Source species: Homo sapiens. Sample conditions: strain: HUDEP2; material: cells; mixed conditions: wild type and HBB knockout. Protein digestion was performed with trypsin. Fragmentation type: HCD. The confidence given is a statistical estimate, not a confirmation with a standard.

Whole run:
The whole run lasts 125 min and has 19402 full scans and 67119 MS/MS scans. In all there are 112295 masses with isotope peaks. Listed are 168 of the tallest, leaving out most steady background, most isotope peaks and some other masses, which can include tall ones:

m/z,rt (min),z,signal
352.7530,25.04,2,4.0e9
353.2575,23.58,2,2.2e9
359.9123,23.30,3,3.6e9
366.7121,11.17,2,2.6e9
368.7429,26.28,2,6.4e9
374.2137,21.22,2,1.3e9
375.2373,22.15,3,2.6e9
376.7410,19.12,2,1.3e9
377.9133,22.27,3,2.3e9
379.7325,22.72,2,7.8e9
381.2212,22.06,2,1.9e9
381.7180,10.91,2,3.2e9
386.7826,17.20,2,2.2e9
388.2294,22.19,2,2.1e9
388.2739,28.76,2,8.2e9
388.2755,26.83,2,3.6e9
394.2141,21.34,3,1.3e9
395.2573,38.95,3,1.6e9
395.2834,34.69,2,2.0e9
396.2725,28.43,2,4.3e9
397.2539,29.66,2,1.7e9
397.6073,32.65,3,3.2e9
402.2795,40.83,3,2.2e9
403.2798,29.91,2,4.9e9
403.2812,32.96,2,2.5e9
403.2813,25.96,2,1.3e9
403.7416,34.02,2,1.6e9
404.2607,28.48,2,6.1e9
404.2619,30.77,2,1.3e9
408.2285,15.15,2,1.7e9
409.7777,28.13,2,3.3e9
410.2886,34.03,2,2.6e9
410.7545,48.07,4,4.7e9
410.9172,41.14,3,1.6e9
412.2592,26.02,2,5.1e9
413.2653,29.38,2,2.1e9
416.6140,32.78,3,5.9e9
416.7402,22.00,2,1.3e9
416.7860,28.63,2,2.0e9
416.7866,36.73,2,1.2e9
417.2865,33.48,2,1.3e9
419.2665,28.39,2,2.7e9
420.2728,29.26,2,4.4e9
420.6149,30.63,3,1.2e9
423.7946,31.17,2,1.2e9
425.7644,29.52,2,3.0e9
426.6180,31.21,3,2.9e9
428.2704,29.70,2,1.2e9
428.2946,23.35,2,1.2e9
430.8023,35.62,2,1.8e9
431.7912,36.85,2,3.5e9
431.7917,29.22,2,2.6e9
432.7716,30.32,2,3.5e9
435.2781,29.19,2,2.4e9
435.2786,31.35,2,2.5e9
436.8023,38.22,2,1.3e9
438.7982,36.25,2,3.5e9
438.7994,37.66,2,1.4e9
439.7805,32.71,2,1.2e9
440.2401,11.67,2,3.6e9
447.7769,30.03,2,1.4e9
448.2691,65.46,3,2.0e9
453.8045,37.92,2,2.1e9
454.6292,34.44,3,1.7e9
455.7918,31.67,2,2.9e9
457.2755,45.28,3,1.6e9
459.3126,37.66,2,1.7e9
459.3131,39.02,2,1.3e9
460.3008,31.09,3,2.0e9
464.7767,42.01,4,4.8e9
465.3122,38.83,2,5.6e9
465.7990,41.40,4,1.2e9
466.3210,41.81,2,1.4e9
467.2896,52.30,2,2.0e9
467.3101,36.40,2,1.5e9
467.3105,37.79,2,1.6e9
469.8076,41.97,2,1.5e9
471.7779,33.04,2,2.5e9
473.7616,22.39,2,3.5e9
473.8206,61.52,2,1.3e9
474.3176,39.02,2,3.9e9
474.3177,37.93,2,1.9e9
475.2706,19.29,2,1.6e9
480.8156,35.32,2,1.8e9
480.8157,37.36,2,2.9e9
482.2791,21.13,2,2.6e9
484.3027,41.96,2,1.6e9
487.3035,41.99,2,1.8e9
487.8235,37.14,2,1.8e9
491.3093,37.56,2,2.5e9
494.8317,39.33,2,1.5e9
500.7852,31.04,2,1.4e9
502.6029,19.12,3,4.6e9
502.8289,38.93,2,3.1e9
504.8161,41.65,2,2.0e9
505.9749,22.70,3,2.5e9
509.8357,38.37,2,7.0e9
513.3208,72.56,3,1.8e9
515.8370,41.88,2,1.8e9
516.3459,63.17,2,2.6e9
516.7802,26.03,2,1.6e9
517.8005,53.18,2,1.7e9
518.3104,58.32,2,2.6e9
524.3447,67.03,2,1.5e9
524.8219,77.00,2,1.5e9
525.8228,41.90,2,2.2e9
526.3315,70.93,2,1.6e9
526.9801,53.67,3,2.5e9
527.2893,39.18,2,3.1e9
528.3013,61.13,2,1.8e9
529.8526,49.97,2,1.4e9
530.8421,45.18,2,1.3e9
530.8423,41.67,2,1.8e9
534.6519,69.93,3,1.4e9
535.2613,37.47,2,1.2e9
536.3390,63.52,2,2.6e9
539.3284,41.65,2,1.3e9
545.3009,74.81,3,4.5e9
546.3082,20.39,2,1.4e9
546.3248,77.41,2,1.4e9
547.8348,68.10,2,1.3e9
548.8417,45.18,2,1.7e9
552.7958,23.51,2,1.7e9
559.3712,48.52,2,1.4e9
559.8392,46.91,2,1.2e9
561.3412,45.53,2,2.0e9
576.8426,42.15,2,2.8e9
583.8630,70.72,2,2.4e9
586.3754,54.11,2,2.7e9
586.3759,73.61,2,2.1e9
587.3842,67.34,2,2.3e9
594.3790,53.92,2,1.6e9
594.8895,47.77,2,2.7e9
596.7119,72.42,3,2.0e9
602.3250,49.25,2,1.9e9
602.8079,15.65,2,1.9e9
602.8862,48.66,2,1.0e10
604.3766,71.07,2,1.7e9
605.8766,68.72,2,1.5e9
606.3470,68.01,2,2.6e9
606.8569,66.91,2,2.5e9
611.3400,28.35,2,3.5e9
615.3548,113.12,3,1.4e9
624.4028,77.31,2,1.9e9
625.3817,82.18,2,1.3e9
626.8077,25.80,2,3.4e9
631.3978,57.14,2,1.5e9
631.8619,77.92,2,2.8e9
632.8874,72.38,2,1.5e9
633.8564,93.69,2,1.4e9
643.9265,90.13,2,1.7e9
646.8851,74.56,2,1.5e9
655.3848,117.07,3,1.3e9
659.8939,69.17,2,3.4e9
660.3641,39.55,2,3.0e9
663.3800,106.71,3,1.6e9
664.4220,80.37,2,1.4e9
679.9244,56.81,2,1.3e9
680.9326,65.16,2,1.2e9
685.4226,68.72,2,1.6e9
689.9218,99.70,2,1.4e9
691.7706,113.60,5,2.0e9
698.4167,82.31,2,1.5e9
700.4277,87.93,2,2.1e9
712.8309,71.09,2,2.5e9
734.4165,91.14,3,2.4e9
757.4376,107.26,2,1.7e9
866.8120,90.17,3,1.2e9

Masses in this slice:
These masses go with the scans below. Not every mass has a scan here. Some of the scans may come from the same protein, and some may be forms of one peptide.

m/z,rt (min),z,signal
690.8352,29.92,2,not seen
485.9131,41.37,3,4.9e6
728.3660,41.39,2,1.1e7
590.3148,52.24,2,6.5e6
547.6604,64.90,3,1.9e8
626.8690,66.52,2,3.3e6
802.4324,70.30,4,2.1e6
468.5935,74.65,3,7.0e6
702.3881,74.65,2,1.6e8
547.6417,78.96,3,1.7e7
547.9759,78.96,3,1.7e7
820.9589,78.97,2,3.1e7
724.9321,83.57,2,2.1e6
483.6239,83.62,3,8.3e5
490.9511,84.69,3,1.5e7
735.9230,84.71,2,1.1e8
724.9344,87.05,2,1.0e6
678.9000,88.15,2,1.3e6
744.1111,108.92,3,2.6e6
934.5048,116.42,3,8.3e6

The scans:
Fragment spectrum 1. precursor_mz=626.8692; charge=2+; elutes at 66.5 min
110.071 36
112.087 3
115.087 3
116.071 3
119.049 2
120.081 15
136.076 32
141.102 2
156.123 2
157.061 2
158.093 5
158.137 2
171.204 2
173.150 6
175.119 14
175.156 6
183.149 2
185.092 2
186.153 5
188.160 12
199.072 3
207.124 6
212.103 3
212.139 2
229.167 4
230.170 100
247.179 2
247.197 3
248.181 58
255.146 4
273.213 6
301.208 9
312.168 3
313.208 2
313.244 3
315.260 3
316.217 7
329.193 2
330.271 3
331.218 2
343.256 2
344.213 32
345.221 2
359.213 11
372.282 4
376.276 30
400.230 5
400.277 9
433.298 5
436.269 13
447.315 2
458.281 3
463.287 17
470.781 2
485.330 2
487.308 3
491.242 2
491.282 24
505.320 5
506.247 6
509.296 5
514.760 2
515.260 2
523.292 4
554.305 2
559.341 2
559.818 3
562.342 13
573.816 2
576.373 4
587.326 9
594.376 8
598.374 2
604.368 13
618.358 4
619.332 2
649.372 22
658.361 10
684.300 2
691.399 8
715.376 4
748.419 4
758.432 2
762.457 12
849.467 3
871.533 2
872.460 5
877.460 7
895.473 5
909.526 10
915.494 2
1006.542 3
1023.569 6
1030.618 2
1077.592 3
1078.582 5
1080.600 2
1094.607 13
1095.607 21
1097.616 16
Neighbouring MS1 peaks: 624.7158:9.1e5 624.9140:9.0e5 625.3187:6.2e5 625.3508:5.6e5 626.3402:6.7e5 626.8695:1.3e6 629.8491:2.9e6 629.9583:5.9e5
Best match: [TMT6plex]-NFLSGEK[TMT6plex], 99%
Peak labels: imm. F (120.081); whole tag (230.170); a1 (316.217); b1 (344.213); y1 (376.276); a2 (463.287); y2-H2O (487.308); b2 (491.282); y2 (505.320); y3 (562.342); a3 (576.373); b3 (604.368); prec-NH3^2+ (618.358); y4 (649.372); b4 (691.399); b5 (748.419); y5 (762.457); a6 (849.467); b6 (877.460); y6 (909.526)

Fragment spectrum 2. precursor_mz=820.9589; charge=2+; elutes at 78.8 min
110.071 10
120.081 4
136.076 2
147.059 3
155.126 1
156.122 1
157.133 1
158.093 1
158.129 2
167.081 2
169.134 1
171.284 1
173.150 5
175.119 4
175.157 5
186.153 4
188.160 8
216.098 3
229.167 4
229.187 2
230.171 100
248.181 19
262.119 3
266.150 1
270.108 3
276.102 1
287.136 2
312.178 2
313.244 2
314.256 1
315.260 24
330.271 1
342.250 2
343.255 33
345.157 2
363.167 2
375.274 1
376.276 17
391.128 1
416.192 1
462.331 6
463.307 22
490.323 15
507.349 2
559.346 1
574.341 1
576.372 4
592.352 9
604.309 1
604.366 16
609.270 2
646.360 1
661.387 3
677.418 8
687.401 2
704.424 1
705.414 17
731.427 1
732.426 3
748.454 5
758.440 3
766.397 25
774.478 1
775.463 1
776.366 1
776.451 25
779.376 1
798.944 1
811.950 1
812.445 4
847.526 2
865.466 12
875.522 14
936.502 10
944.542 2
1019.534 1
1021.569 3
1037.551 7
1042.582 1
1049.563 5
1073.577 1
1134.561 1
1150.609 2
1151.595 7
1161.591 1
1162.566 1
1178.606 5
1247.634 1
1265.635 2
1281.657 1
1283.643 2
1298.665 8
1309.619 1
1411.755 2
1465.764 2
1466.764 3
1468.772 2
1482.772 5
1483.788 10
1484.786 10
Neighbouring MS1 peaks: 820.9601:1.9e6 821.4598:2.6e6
Best match: [+229.1629]-LFNTAVC[+71.0371]ESK[+229.1629], 90%
Peak labels: imm. F (120.081); int NT (216.098); whole tag (230.171); int FN (262.119); int NTA (287.136); a1 (315.260); b1 (343.255); int AVC[+71.0371] (345.157); int FNT (363.167); y1 (376.276); int C[+71.0371]ES (391.128); a2 (462.331); y2 (463.307); b2 (490.323); y3-H2O (574.341); a3 (576.372); y3 (592.352); b3 (604.366); a4 (677.418); b4-H2O (687.401); b4 (705.414); a5 (748.454); b5-H2O (758.440); y4 (766.397); b5 (776.451); prec-H2O^2+ (811.950); prec-NH3^2+ (812.445); a6 (847.526); y5 (865.466); b6 (875.522); y6 (936.502); y7-H2O (1019.534); a7 (1021.569); y7 (1037.551); b7 (1049.563); y8-NH3 (1134.561); a8 (1150.609); y8 (1151.595); b8-NH3 (1161.591); b8 (1178.606); b9-H2O (1247.634); b9 (1265.635); y9 (1298.665)

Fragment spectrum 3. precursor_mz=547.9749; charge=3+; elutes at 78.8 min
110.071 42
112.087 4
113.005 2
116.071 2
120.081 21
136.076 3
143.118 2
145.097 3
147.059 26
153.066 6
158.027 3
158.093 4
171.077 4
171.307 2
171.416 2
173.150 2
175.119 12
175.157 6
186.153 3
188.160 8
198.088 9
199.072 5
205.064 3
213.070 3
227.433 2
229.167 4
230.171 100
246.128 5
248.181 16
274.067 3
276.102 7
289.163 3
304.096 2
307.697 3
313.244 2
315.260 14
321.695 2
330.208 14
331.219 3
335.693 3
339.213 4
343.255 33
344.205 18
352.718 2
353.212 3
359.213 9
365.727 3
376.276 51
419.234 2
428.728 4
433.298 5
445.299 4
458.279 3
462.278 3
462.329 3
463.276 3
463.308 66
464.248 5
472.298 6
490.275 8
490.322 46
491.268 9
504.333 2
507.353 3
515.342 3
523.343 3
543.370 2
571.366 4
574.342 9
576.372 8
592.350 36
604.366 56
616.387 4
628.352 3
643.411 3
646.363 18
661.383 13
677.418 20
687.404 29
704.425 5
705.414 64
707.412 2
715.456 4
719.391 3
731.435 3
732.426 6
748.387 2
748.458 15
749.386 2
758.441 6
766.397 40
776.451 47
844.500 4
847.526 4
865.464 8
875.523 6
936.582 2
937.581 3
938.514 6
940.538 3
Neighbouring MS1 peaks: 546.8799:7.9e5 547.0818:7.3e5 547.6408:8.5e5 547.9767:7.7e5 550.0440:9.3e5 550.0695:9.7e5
Best match: [+229.1629]-LFNTAVC[+71.0371]ESK[+229.1629] picked at isotope +1, 90%
Peak labels: imm. F (120.081); whole tag (230.171); int C[+71.0371]E-CO (276.102); int C[+71.0371]E (304.096); a1 (315.260); b1 (343.255); y1 (376.276); y2-H2O (445.299); a2 (462.329); y2 (463.308); b2 (490.322); y3-H2O (574.342); a3 (576.372); y3 (592.350); b3 (604.366); a4 (677.418); b4-H2O (687.404); b4 (705.414); y4-H2O (748.387); a5 (748.458); y4-H2O iso1 (749.386); b5-H2O (758.441); y4 (766.397); b5 (776.451); a6 (847.526); y5 (865.464); b6 (875.523)

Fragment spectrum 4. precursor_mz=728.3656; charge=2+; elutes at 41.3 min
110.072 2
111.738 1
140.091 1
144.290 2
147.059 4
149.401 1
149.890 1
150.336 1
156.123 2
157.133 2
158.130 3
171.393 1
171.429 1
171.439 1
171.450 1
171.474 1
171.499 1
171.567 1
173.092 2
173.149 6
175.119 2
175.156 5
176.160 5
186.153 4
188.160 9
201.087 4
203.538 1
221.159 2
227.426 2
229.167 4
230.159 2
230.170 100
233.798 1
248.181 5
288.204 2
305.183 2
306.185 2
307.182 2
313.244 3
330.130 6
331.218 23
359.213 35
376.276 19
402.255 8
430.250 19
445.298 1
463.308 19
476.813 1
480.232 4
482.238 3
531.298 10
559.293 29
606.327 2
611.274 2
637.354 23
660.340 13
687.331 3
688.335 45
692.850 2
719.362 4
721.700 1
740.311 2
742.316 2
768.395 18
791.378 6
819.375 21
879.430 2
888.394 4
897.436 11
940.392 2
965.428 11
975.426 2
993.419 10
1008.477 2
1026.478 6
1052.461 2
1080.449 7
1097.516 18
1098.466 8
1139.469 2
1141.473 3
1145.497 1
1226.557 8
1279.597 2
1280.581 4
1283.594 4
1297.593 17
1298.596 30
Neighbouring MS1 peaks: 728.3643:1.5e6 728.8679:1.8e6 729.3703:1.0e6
Best match: [+229.1629]-EAEEMC[+71.0371]SK[+229.1629], 90%
Peak labels: int AE-CO (173.092); int AE (201.087); whole tag (230.170); int AEE (330.130); a1 (331.218); b1 (359.213); y1 (376.276); a2 (402.255); b2 (430.250); y2-H2O (445.298); y2 (463.308); a3 (531.298); b3 (559.293); y3 (637.354); a4 (660.340); b4 (688.335); prec-H2O^2+ (719.362); y4 (768.395); a5 (791.378); b5 (819.375); y5-H2O (879.430); y5 (897.436); a6 (965.428); b6 (993.419); y6-H2O (1008.477); y6 (1026.478); a7 (1052.461); b7 (1080.449); y7 (1097.516)

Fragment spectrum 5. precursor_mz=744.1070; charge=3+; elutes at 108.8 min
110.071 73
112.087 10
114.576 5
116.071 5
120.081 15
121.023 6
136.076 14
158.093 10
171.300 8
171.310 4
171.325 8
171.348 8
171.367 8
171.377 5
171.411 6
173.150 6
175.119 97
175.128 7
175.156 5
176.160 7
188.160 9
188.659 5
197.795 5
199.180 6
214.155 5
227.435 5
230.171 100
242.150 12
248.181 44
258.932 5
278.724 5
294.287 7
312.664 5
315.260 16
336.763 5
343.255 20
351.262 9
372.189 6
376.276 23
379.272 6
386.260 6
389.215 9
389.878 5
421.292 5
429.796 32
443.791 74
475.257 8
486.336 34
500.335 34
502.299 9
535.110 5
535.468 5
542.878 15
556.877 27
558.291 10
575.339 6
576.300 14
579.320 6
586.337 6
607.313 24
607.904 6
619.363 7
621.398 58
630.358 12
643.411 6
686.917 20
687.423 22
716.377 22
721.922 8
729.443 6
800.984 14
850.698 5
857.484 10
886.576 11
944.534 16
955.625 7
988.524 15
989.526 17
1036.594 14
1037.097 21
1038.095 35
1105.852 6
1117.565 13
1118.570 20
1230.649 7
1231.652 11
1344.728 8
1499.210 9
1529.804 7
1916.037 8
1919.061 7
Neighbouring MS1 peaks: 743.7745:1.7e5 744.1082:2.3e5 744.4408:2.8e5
Best match: unidentified

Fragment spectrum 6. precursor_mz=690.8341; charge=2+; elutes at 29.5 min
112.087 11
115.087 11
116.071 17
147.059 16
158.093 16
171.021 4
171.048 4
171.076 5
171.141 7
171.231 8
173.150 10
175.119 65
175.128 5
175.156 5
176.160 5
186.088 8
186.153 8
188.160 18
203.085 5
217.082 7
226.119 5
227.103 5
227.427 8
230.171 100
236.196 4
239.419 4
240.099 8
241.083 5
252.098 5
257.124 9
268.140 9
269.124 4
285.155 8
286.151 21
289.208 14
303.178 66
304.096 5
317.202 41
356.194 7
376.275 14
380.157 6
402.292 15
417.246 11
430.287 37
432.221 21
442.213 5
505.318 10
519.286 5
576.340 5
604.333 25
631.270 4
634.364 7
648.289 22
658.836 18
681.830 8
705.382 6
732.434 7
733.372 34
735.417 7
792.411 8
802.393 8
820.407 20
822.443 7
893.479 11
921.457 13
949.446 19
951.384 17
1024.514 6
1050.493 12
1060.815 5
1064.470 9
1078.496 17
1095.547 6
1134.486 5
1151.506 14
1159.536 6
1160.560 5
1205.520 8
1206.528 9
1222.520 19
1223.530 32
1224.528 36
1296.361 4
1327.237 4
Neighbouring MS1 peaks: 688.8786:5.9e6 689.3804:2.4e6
Best match: [+229.1629]-SLC[+71.0371]ESEEQR, 90%
Peak labels: imm. R-NH3 (112.087); y1-NH3 (158.093); y1 (175.119); int ES (217.082); whole tag (230.171); y2-NH3 (286.151); a1 (289.208); y2 (303.178); int C[+71.0371]E (304.096); b1 (317.202); a2 (402.292); b2 (430.287); y3 (432.221); a3 (576.340); b3 (604.333); y5-NH3 (631.270); y5 (648.289); prec-H2O^2+ (681.830); a4 (705.382); b4 (733.372); a5 (792.411); b5-H2O (802.393); b5 (820.407); a6 (921.457); b6 (949.446); y7 (951.384); a7 (1050.493); y8 (1064.470); b7 (1078.496)

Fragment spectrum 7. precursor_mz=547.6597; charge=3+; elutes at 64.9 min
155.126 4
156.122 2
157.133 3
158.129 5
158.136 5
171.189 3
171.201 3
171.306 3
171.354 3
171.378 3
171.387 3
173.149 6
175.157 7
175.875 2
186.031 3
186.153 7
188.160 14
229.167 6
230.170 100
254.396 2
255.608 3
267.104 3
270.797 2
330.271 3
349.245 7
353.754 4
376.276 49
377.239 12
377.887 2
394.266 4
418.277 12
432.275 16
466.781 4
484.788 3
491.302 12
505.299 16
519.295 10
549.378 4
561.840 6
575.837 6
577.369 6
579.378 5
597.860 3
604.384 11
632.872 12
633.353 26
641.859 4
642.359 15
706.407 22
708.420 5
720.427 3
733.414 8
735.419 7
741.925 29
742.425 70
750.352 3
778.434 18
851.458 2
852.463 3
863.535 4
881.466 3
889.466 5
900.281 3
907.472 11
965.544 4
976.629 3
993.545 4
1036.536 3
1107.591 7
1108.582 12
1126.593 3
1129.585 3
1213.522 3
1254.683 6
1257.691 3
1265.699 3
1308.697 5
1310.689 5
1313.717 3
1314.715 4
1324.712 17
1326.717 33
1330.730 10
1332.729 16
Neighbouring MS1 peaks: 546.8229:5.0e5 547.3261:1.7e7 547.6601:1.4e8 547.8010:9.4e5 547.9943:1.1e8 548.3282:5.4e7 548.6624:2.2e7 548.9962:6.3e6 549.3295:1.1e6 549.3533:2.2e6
Best match: [+229.1629]-FK[+229.1629]EC[+71.0371]LDK[+229.1629], 90%
Peak labels: whole tag (230.170); a1 (349.245); y1 (376.276); b1 (377.239); b3^2+ (432.275); y2 (491.302); b4^2+ (519.295); b5^2+ (575.837); y3 (604.384); y6^2+ (632.872); b6^2+ (633.353); y4 (778.434); b3 (863.535); y5-H2O (889.466); y5 (907.472); b6 (1265.699)

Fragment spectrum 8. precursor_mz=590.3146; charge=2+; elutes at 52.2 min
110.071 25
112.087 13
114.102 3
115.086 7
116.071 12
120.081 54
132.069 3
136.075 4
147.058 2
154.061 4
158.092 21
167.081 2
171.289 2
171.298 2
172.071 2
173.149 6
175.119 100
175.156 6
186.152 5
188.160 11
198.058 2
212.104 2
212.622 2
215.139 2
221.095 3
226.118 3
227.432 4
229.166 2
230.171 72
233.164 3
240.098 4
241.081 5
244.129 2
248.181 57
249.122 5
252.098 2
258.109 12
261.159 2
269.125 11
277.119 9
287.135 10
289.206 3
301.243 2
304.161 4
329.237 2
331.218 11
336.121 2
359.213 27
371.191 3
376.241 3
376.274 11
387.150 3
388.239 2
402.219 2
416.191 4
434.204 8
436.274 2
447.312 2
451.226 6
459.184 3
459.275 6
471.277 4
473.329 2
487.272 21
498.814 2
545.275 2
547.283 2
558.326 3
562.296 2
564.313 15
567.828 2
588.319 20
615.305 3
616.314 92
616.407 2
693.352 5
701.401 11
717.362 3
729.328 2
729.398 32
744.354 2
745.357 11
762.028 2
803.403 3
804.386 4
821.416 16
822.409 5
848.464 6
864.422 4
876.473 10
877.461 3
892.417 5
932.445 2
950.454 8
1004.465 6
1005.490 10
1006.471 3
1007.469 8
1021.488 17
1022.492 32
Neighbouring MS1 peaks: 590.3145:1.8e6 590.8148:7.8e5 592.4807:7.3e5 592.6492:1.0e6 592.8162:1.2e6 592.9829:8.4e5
Best match: [TMT6plex]-EQEIFER, 85% / [TMT6plex]-EQELFER, 15%
Mass alone cannot separate the I and L versions.
Peak labels for the first candidate: imm. R-NH3 (112.087); imm. F (120.081); y1-NH3 (158.092); y1 (175.119); whole tag (230.171); int IF-CO (233.164); int QE-H2O (240.098); int FE-CO (249.122); int QE (258.109); int IF (261.159); int FE (277.119); y2-NH3 (287.135); y2 (304.161); a1 (331.218); b1 (359.213); int QEI (371.191); y3-NH3 (434.204); y3 (451.226); a2 (459.275); b2 (487.272); y4-NH3 (547.283); y4 (564.313); a3 (588.319); b3 (616.314); y5 (693.352); a4 (701.401); b4 (729.398); y6-H2O (803.403); y6-NH3 (804.386); y6 (821.416); b5 (876.473)

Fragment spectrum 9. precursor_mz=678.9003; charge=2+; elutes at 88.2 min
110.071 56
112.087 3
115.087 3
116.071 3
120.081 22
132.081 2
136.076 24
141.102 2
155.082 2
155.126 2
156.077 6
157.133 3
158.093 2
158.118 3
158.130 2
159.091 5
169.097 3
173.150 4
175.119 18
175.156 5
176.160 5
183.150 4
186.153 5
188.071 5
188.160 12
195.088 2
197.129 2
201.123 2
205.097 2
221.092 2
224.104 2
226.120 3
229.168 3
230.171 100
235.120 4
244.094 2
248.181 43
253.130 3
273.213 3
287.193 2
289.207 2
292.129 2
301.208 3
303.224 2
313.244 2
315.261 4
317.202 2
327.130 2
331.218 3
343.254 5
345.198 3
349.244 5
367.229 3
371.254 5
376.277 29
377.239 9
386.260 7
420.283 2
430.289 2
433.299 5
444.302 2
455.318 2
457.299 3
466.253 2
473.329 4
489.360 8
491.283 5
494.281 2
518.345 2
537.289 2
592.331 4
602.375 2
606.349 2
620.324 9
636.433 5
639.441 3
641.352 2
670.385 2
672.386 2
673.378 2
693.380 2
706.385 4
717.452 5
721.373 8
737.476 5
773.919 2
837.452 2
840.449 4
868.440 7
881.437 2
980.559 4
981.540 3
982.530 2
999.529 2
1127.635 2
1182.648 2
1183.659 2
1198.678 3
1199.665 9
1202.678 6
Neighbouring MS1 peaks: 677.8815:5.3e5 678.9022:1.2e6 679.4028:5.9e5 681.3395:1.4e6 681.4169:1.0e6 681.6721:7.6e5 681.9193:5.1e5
Best match: [TMT6plex]-FNETFLK[TMT6plex], 98%
Peak labels: imm. F (120.081); whole tag (230.171); a1 (349.244); y1 (376.277); b1 (377.239); y2 (489.360); b2 (491.283); a3 (592.331); b3 (620.324); y3 (636.433); prec-NH3^2+ (670.385); a4 (693.380); b4 (721.373); y4 (737.476); a5 (840.449); b5 (868.440); y6 (980.559)

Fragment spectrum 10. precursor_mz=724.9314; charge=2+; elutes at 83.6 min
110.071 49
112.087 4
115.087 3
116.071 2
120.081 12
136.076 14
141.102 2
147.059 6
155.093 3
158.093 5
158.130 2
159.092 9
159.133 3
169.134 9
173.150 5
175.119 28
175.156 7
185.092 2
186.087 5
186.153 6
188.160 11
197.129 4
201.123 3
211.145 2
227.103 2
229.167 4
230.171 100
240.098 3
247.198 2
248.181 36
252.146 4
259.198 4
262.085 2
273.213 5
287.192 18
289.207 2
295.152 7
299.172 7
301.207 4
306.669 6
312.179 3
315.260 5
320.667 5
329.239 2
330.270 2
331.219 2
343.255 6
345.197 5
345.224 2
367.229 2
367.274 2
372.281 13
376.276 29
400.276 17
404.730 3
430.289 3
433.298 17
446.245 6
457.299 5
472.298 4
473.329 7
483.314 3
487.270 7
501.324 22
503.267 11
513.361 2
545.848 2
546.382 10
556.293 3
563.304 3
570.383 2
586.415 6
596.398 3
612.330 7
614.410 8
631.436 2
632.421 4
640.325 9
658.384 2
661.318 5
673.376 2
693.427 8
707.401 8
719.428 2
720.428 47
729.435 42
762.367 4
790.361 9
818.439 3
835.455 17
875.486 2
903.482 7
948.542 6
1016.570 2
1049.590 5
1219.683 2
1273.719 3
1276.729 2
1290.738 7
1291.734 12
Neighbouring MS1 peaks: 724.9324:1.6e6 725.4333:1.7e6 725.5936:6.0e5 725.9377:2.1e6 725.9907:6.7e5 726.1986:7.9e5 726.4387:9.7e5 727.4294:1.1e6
Best match: [+229.1629]-GLTLN[+0.9840]C[+71.0371]LGK[+229.1629], 90%
Peak labels: whole tag (230.171); a1 (259.198); b1 (287.192); a2 (372.281); y1 (376.276); b2 (400.276); y2 (433.298); a3 (473.329); b3-H2O (483.314); b3 (501.324); y3 (546.382); a4 (586.415); b4-H2O (596.398); b4 (614.410); y4 (720.428); b5 (729.435); y5 (835.455); a6 (875.486); b6 (903.482); y6 (948.542); b7 (1016.570); y7 (1049.590)

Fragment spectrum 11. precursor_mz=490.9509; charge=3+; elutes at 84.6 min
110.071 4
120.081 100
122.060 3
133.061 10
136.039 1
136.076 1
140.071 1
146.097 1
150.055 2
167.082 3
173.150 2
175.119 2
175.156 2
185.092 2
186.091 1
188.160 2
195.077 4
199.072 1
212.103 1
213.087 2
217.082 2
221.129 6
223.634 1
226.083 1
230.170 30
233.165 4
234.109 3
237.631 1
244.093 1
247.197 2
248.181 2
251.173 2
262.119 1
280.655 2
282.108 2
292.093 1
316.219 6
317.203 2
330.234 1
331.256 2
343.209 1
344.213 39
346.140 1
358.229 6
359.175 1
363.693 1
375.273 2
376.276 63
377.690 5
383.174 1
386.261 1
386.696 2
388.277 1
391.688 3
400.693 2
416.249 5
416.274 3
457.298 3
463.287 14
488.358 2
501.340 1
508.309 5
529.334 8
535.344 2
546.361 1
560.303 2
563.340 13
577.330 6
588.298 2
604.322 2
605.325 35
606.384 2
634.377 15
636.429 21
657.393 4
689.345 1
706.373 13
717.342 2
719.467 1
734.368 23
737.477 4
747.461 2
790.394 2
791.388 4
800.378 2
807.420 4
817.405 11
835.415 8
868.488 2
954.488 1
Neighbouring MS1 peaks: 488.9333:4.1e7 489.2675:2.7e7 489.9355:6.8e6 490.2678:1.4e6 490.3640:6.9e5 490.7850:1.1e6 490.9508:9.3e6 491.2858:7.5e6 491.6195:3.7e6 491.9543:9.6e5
Compared with scan 9, this peptide measures about 114.04 Da heavier. Shared peaks include scan 9's y1, y3 and y4. Moved by the same mass: that scan's b2 to 605.325 (b3 here), b3 to 734.368 (b4 here), b4 to 835.415 (b5 here).
Best match: [TMT6plex]-NFNETFLK[TMT6plex], 99%
Peak labels: imm. F (120.081); int NE-H2O (226.083); whole tag (230.170); int NE (244.093); int FN (262.119); a1 (316.219); b1 (344.213); y1 (376.276); a2 (463.287); a3 (577.330); b3-NH3 (588.298); b3 (605.325); y3 (636.429); a4 (706.373); b4-NH3 (717.342); y4-H2O (719.467); b4 (734.368); y4 (737.477); a5 (807.420); b5-H2O (817.405); b5 (835.415)

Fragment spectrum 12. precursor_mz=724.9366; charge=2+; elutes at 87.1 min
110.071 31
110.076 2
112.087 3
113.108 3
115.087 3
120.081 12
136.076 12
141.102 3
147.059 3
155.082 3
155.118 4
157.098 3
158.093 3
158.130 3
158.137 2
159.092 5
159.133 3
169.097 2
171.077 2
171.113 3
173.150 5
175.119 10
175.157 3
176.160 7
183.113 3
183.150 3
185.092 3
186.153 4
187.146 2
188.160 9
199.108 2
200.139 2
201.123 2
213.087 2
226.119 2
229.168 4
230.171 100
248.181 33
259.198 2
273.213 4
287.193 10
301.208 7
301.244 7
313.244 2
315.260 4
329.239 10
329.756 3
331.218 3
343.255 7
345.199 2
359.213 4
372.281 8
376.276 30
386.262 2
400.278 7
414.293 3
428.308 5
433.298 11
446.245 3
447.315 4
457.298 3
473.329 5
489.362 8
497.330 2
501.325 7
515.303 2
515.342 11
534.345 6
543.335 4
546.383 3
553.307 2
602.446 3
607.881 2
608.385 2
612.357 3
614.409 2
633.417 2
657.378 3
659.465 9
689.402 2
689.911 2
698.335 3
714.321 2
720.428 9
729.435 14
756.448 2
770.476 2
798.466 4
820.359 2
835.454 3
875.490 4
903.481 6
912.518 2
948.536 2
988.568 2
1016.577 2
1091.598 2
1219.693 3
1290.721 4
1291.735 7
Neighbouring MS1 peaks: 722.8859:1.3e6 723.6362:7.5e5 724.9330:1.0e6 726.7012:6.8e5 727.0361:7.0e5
Same precursor as scan 10, but 3 min later. Recurring here: scan 10's b5, b6, y1, y2, y3, y4, y5 and y6.
Best match: [+229.1629]-GLTLN[+0.9840]C[+71.0371]LGK[+229.1629], 90%
Peak labels: whole tag (230.171); a1 (259.198); b1 (287.193); a2 (372.281); y1 (376.276); b2 (400.278); y2 (433.298); a3 (473.329); b3 (501.325); y3 (546.383); b4 (614.409); y4 (720.428); b5 (729.435); y5 (835.454); a6 (875.490); b6 (903.481); y6 (948.536)

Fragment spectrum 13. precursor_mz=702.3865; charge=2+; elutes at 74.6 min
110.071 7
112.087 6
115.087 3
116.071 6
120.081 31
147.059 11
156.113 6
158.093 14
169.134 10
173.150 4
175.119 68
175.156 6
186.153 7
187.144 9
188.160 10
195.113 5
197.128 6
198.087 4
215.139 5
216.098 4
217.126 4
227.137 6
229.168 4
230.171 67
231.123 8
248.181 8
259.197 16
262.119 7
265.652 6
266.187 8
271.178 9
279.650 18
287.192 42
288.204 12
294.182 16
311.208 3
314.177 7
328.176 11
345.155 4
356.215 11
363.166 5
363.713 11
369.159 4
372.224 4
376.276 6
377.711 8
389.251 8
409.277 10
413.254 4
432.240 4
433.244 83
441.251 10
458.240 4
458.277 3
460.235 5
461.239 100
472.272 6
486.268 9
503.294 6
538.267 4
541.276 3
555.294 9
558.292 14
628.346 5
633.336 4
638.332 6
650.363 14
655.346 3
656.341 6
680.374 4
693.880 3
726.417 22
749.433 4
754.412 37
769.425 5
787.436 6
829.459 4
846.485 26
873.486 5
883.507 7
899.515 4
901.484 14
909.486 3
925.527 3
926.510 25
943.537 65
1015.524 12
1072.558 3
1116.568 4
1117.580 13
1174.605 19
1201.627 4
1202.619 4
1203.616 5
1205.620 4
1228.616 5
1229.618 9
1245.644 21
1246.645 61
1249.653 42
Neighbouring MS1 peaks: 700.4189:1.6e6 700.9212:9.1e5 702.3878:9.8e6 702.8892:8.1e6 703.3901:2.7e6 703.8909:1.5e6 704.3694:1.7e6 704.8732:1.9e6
Best match: [+229.1629]-GC[+71.0371]PPVFNTLR, 90%
Peak labels: imm. R-NH3 (112.087); imm. F (120.081); y1-NH3 (158.093); int PV-CO (169.134); y1 (175.119); int TL-CO (187.144); int PP (195.113); int PV (197.128); int NT-H2O (198.087); int TL (215.139); int NT (216.098); whole tag (230.171); a1 (259.197); int FN (262.119); y2-NH3 (271.178); b1 (287.192); y2 (288.204); int PPV (294.182); int FNT-H2O (345.155); int FNT (363.166); int C[+71.0371]PP (369.159); y3-NH3 (372.224); y3 (389.251); a2 (433.244); int PPVF (441.251); int PVFN (458.240); b2 (461.239); y8^2+ (472.272); y4-NH3 (486.268); y4 (503.294); int PPVFN (555.294); b3 (558.292); y5-NH3 (633.336); y5 (650.363); b4 (655.346); int PPVFNT (656.341); prec-NH3^2+ (693.880); a5 (726.417); y6 (749.433); b5 (754.412); y7-NH3 (829.459); y7 (846.485); a6 (873.486); b6 (901.484); y8-H2O (925.527); y8-NH3 (926.510); y8 (943.537); b7 (1015.524); b8 (1116.568); y9 (1117.580)

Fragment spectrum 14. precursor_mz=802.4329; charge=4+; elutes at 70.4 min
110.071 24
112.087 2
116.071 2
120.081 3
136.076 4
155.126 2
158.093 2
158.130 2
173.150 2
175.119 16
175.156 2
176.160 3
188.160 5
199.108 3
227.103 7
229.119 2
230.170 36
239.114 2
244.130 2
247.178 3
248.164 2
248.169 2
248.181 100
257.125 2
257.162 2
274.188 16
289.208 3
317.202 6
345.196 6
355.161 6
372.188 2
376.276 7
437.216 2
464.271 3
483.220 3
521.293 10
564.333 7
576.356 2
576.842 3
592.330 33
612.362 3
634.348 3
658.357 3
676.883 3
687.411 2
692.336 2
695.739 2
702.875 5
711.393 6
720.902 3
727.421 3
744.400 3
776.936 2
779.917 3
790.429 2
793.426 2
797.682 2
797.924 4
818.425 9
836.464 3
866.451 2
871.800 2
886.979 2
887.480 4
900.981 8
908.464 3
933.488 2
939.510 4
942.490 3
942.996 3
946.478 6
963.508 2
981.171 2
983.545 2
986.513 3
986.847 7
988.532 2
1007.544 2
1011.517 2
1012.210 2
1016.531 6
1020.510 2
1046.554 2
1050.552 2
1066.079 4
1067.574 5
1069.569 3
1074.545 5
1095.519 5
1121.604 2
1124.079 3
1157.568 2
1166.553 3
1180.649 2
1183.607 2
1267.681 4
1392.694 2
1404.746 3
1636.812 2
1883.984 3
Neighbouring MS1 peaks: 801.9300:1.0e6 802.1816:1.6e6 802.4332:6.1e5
Best match: unknown

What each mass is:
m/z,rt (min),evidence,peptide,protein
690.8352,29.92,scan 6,[+229.1629]-SLC[+71.0371]ESEEQR,BSPRY
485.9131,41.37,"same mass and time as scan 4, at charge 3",[+229.1629]-EAEEMC[+71.0371]SK[+229.1629],NAA15 (or a close relative)
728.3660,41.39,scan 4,[+229.1629]-EAEEMC[+71.0371]SK[+229.1629],NAA15 (or a close relative)
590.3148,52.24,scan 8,[TMT6plex]-EQEIFER,BSPRY (or a close relative)
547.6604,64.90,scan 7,[+229.1629]-FK[+229.1629]EC[+71.0371]LDK[+229.1629],NAA15
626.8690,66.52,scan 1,[TMT6plex]-NFLSGEK[TMT6plex],NAA15
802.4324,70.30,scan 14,no label,-
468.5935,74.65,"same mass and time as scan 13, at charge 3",[+229.1629]-GC[+71.0371]PPVFNTLR,NAA15
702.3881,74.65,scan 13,[+229.1629]-GC[+71.0371]PPVFNTLR,NAA15
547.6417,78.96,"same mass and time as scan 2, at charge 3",[+229.1629]-LFNTAVC[+71.0371]ESK[+229.1629],NAA15
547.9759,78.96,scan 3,[+229.1629]-LFNTAVC[+71.0371]ESK[+229.1629] picked at isotope +1,NAA15
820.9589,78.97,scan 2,[+229.1629]-LFNTAVC[+71.0371]ESK[+229.1629],NAA15
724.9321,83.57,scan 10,[+229.1629]-GLTLN[+0.9840]C[+71.0371]LGK[+229.1629],NAA15 (or a close relative)
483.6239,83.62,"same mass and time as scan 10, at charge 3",[+229.1629]-GLTLN[+0.9840]C[+71.0371]LGK[+229.1629],NAA15 (or a close relative)
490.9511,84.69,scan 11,[TMT6plex]-NFNETFLK[TMT6plex],NAA15
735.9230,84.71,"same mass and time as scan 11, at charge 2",[TMT6plex]-NFNETFLK[TMT6plex],NAA15
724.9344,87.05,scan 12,[+229.1629]-GLTLN[+0.9840]C[+71.0371]LGK[+229.1629],NAA15 (or a close relative)
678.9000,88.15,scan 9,[TMT6plex]-FNETFLK[TMT6plex],NAA15
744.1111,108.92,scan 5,no label,-
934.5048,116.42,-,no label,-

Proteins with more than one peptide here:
- Scans 1, 2, 3, 4, 7, 9, 10, 11, 12 and 13: 8 peptides of N-alpha-acetyltransferase 15, NatA auxiliary subunit (NAA15, Q9BXJ9). These scans cover residues 53-61, 299-312, 321-330, 460-467, 715-724 and 749-756 of its 866 residues. 2 of the peptides could also come from a close relative.
- Scans 6 and 8: 2 peptides of B box and SPRY domain-containing protein (BSPRY, Q5W0U4). These scans cover residues 119-127 and 180-186 of its 402 residues. 1 of the peptides could also come from a close relative.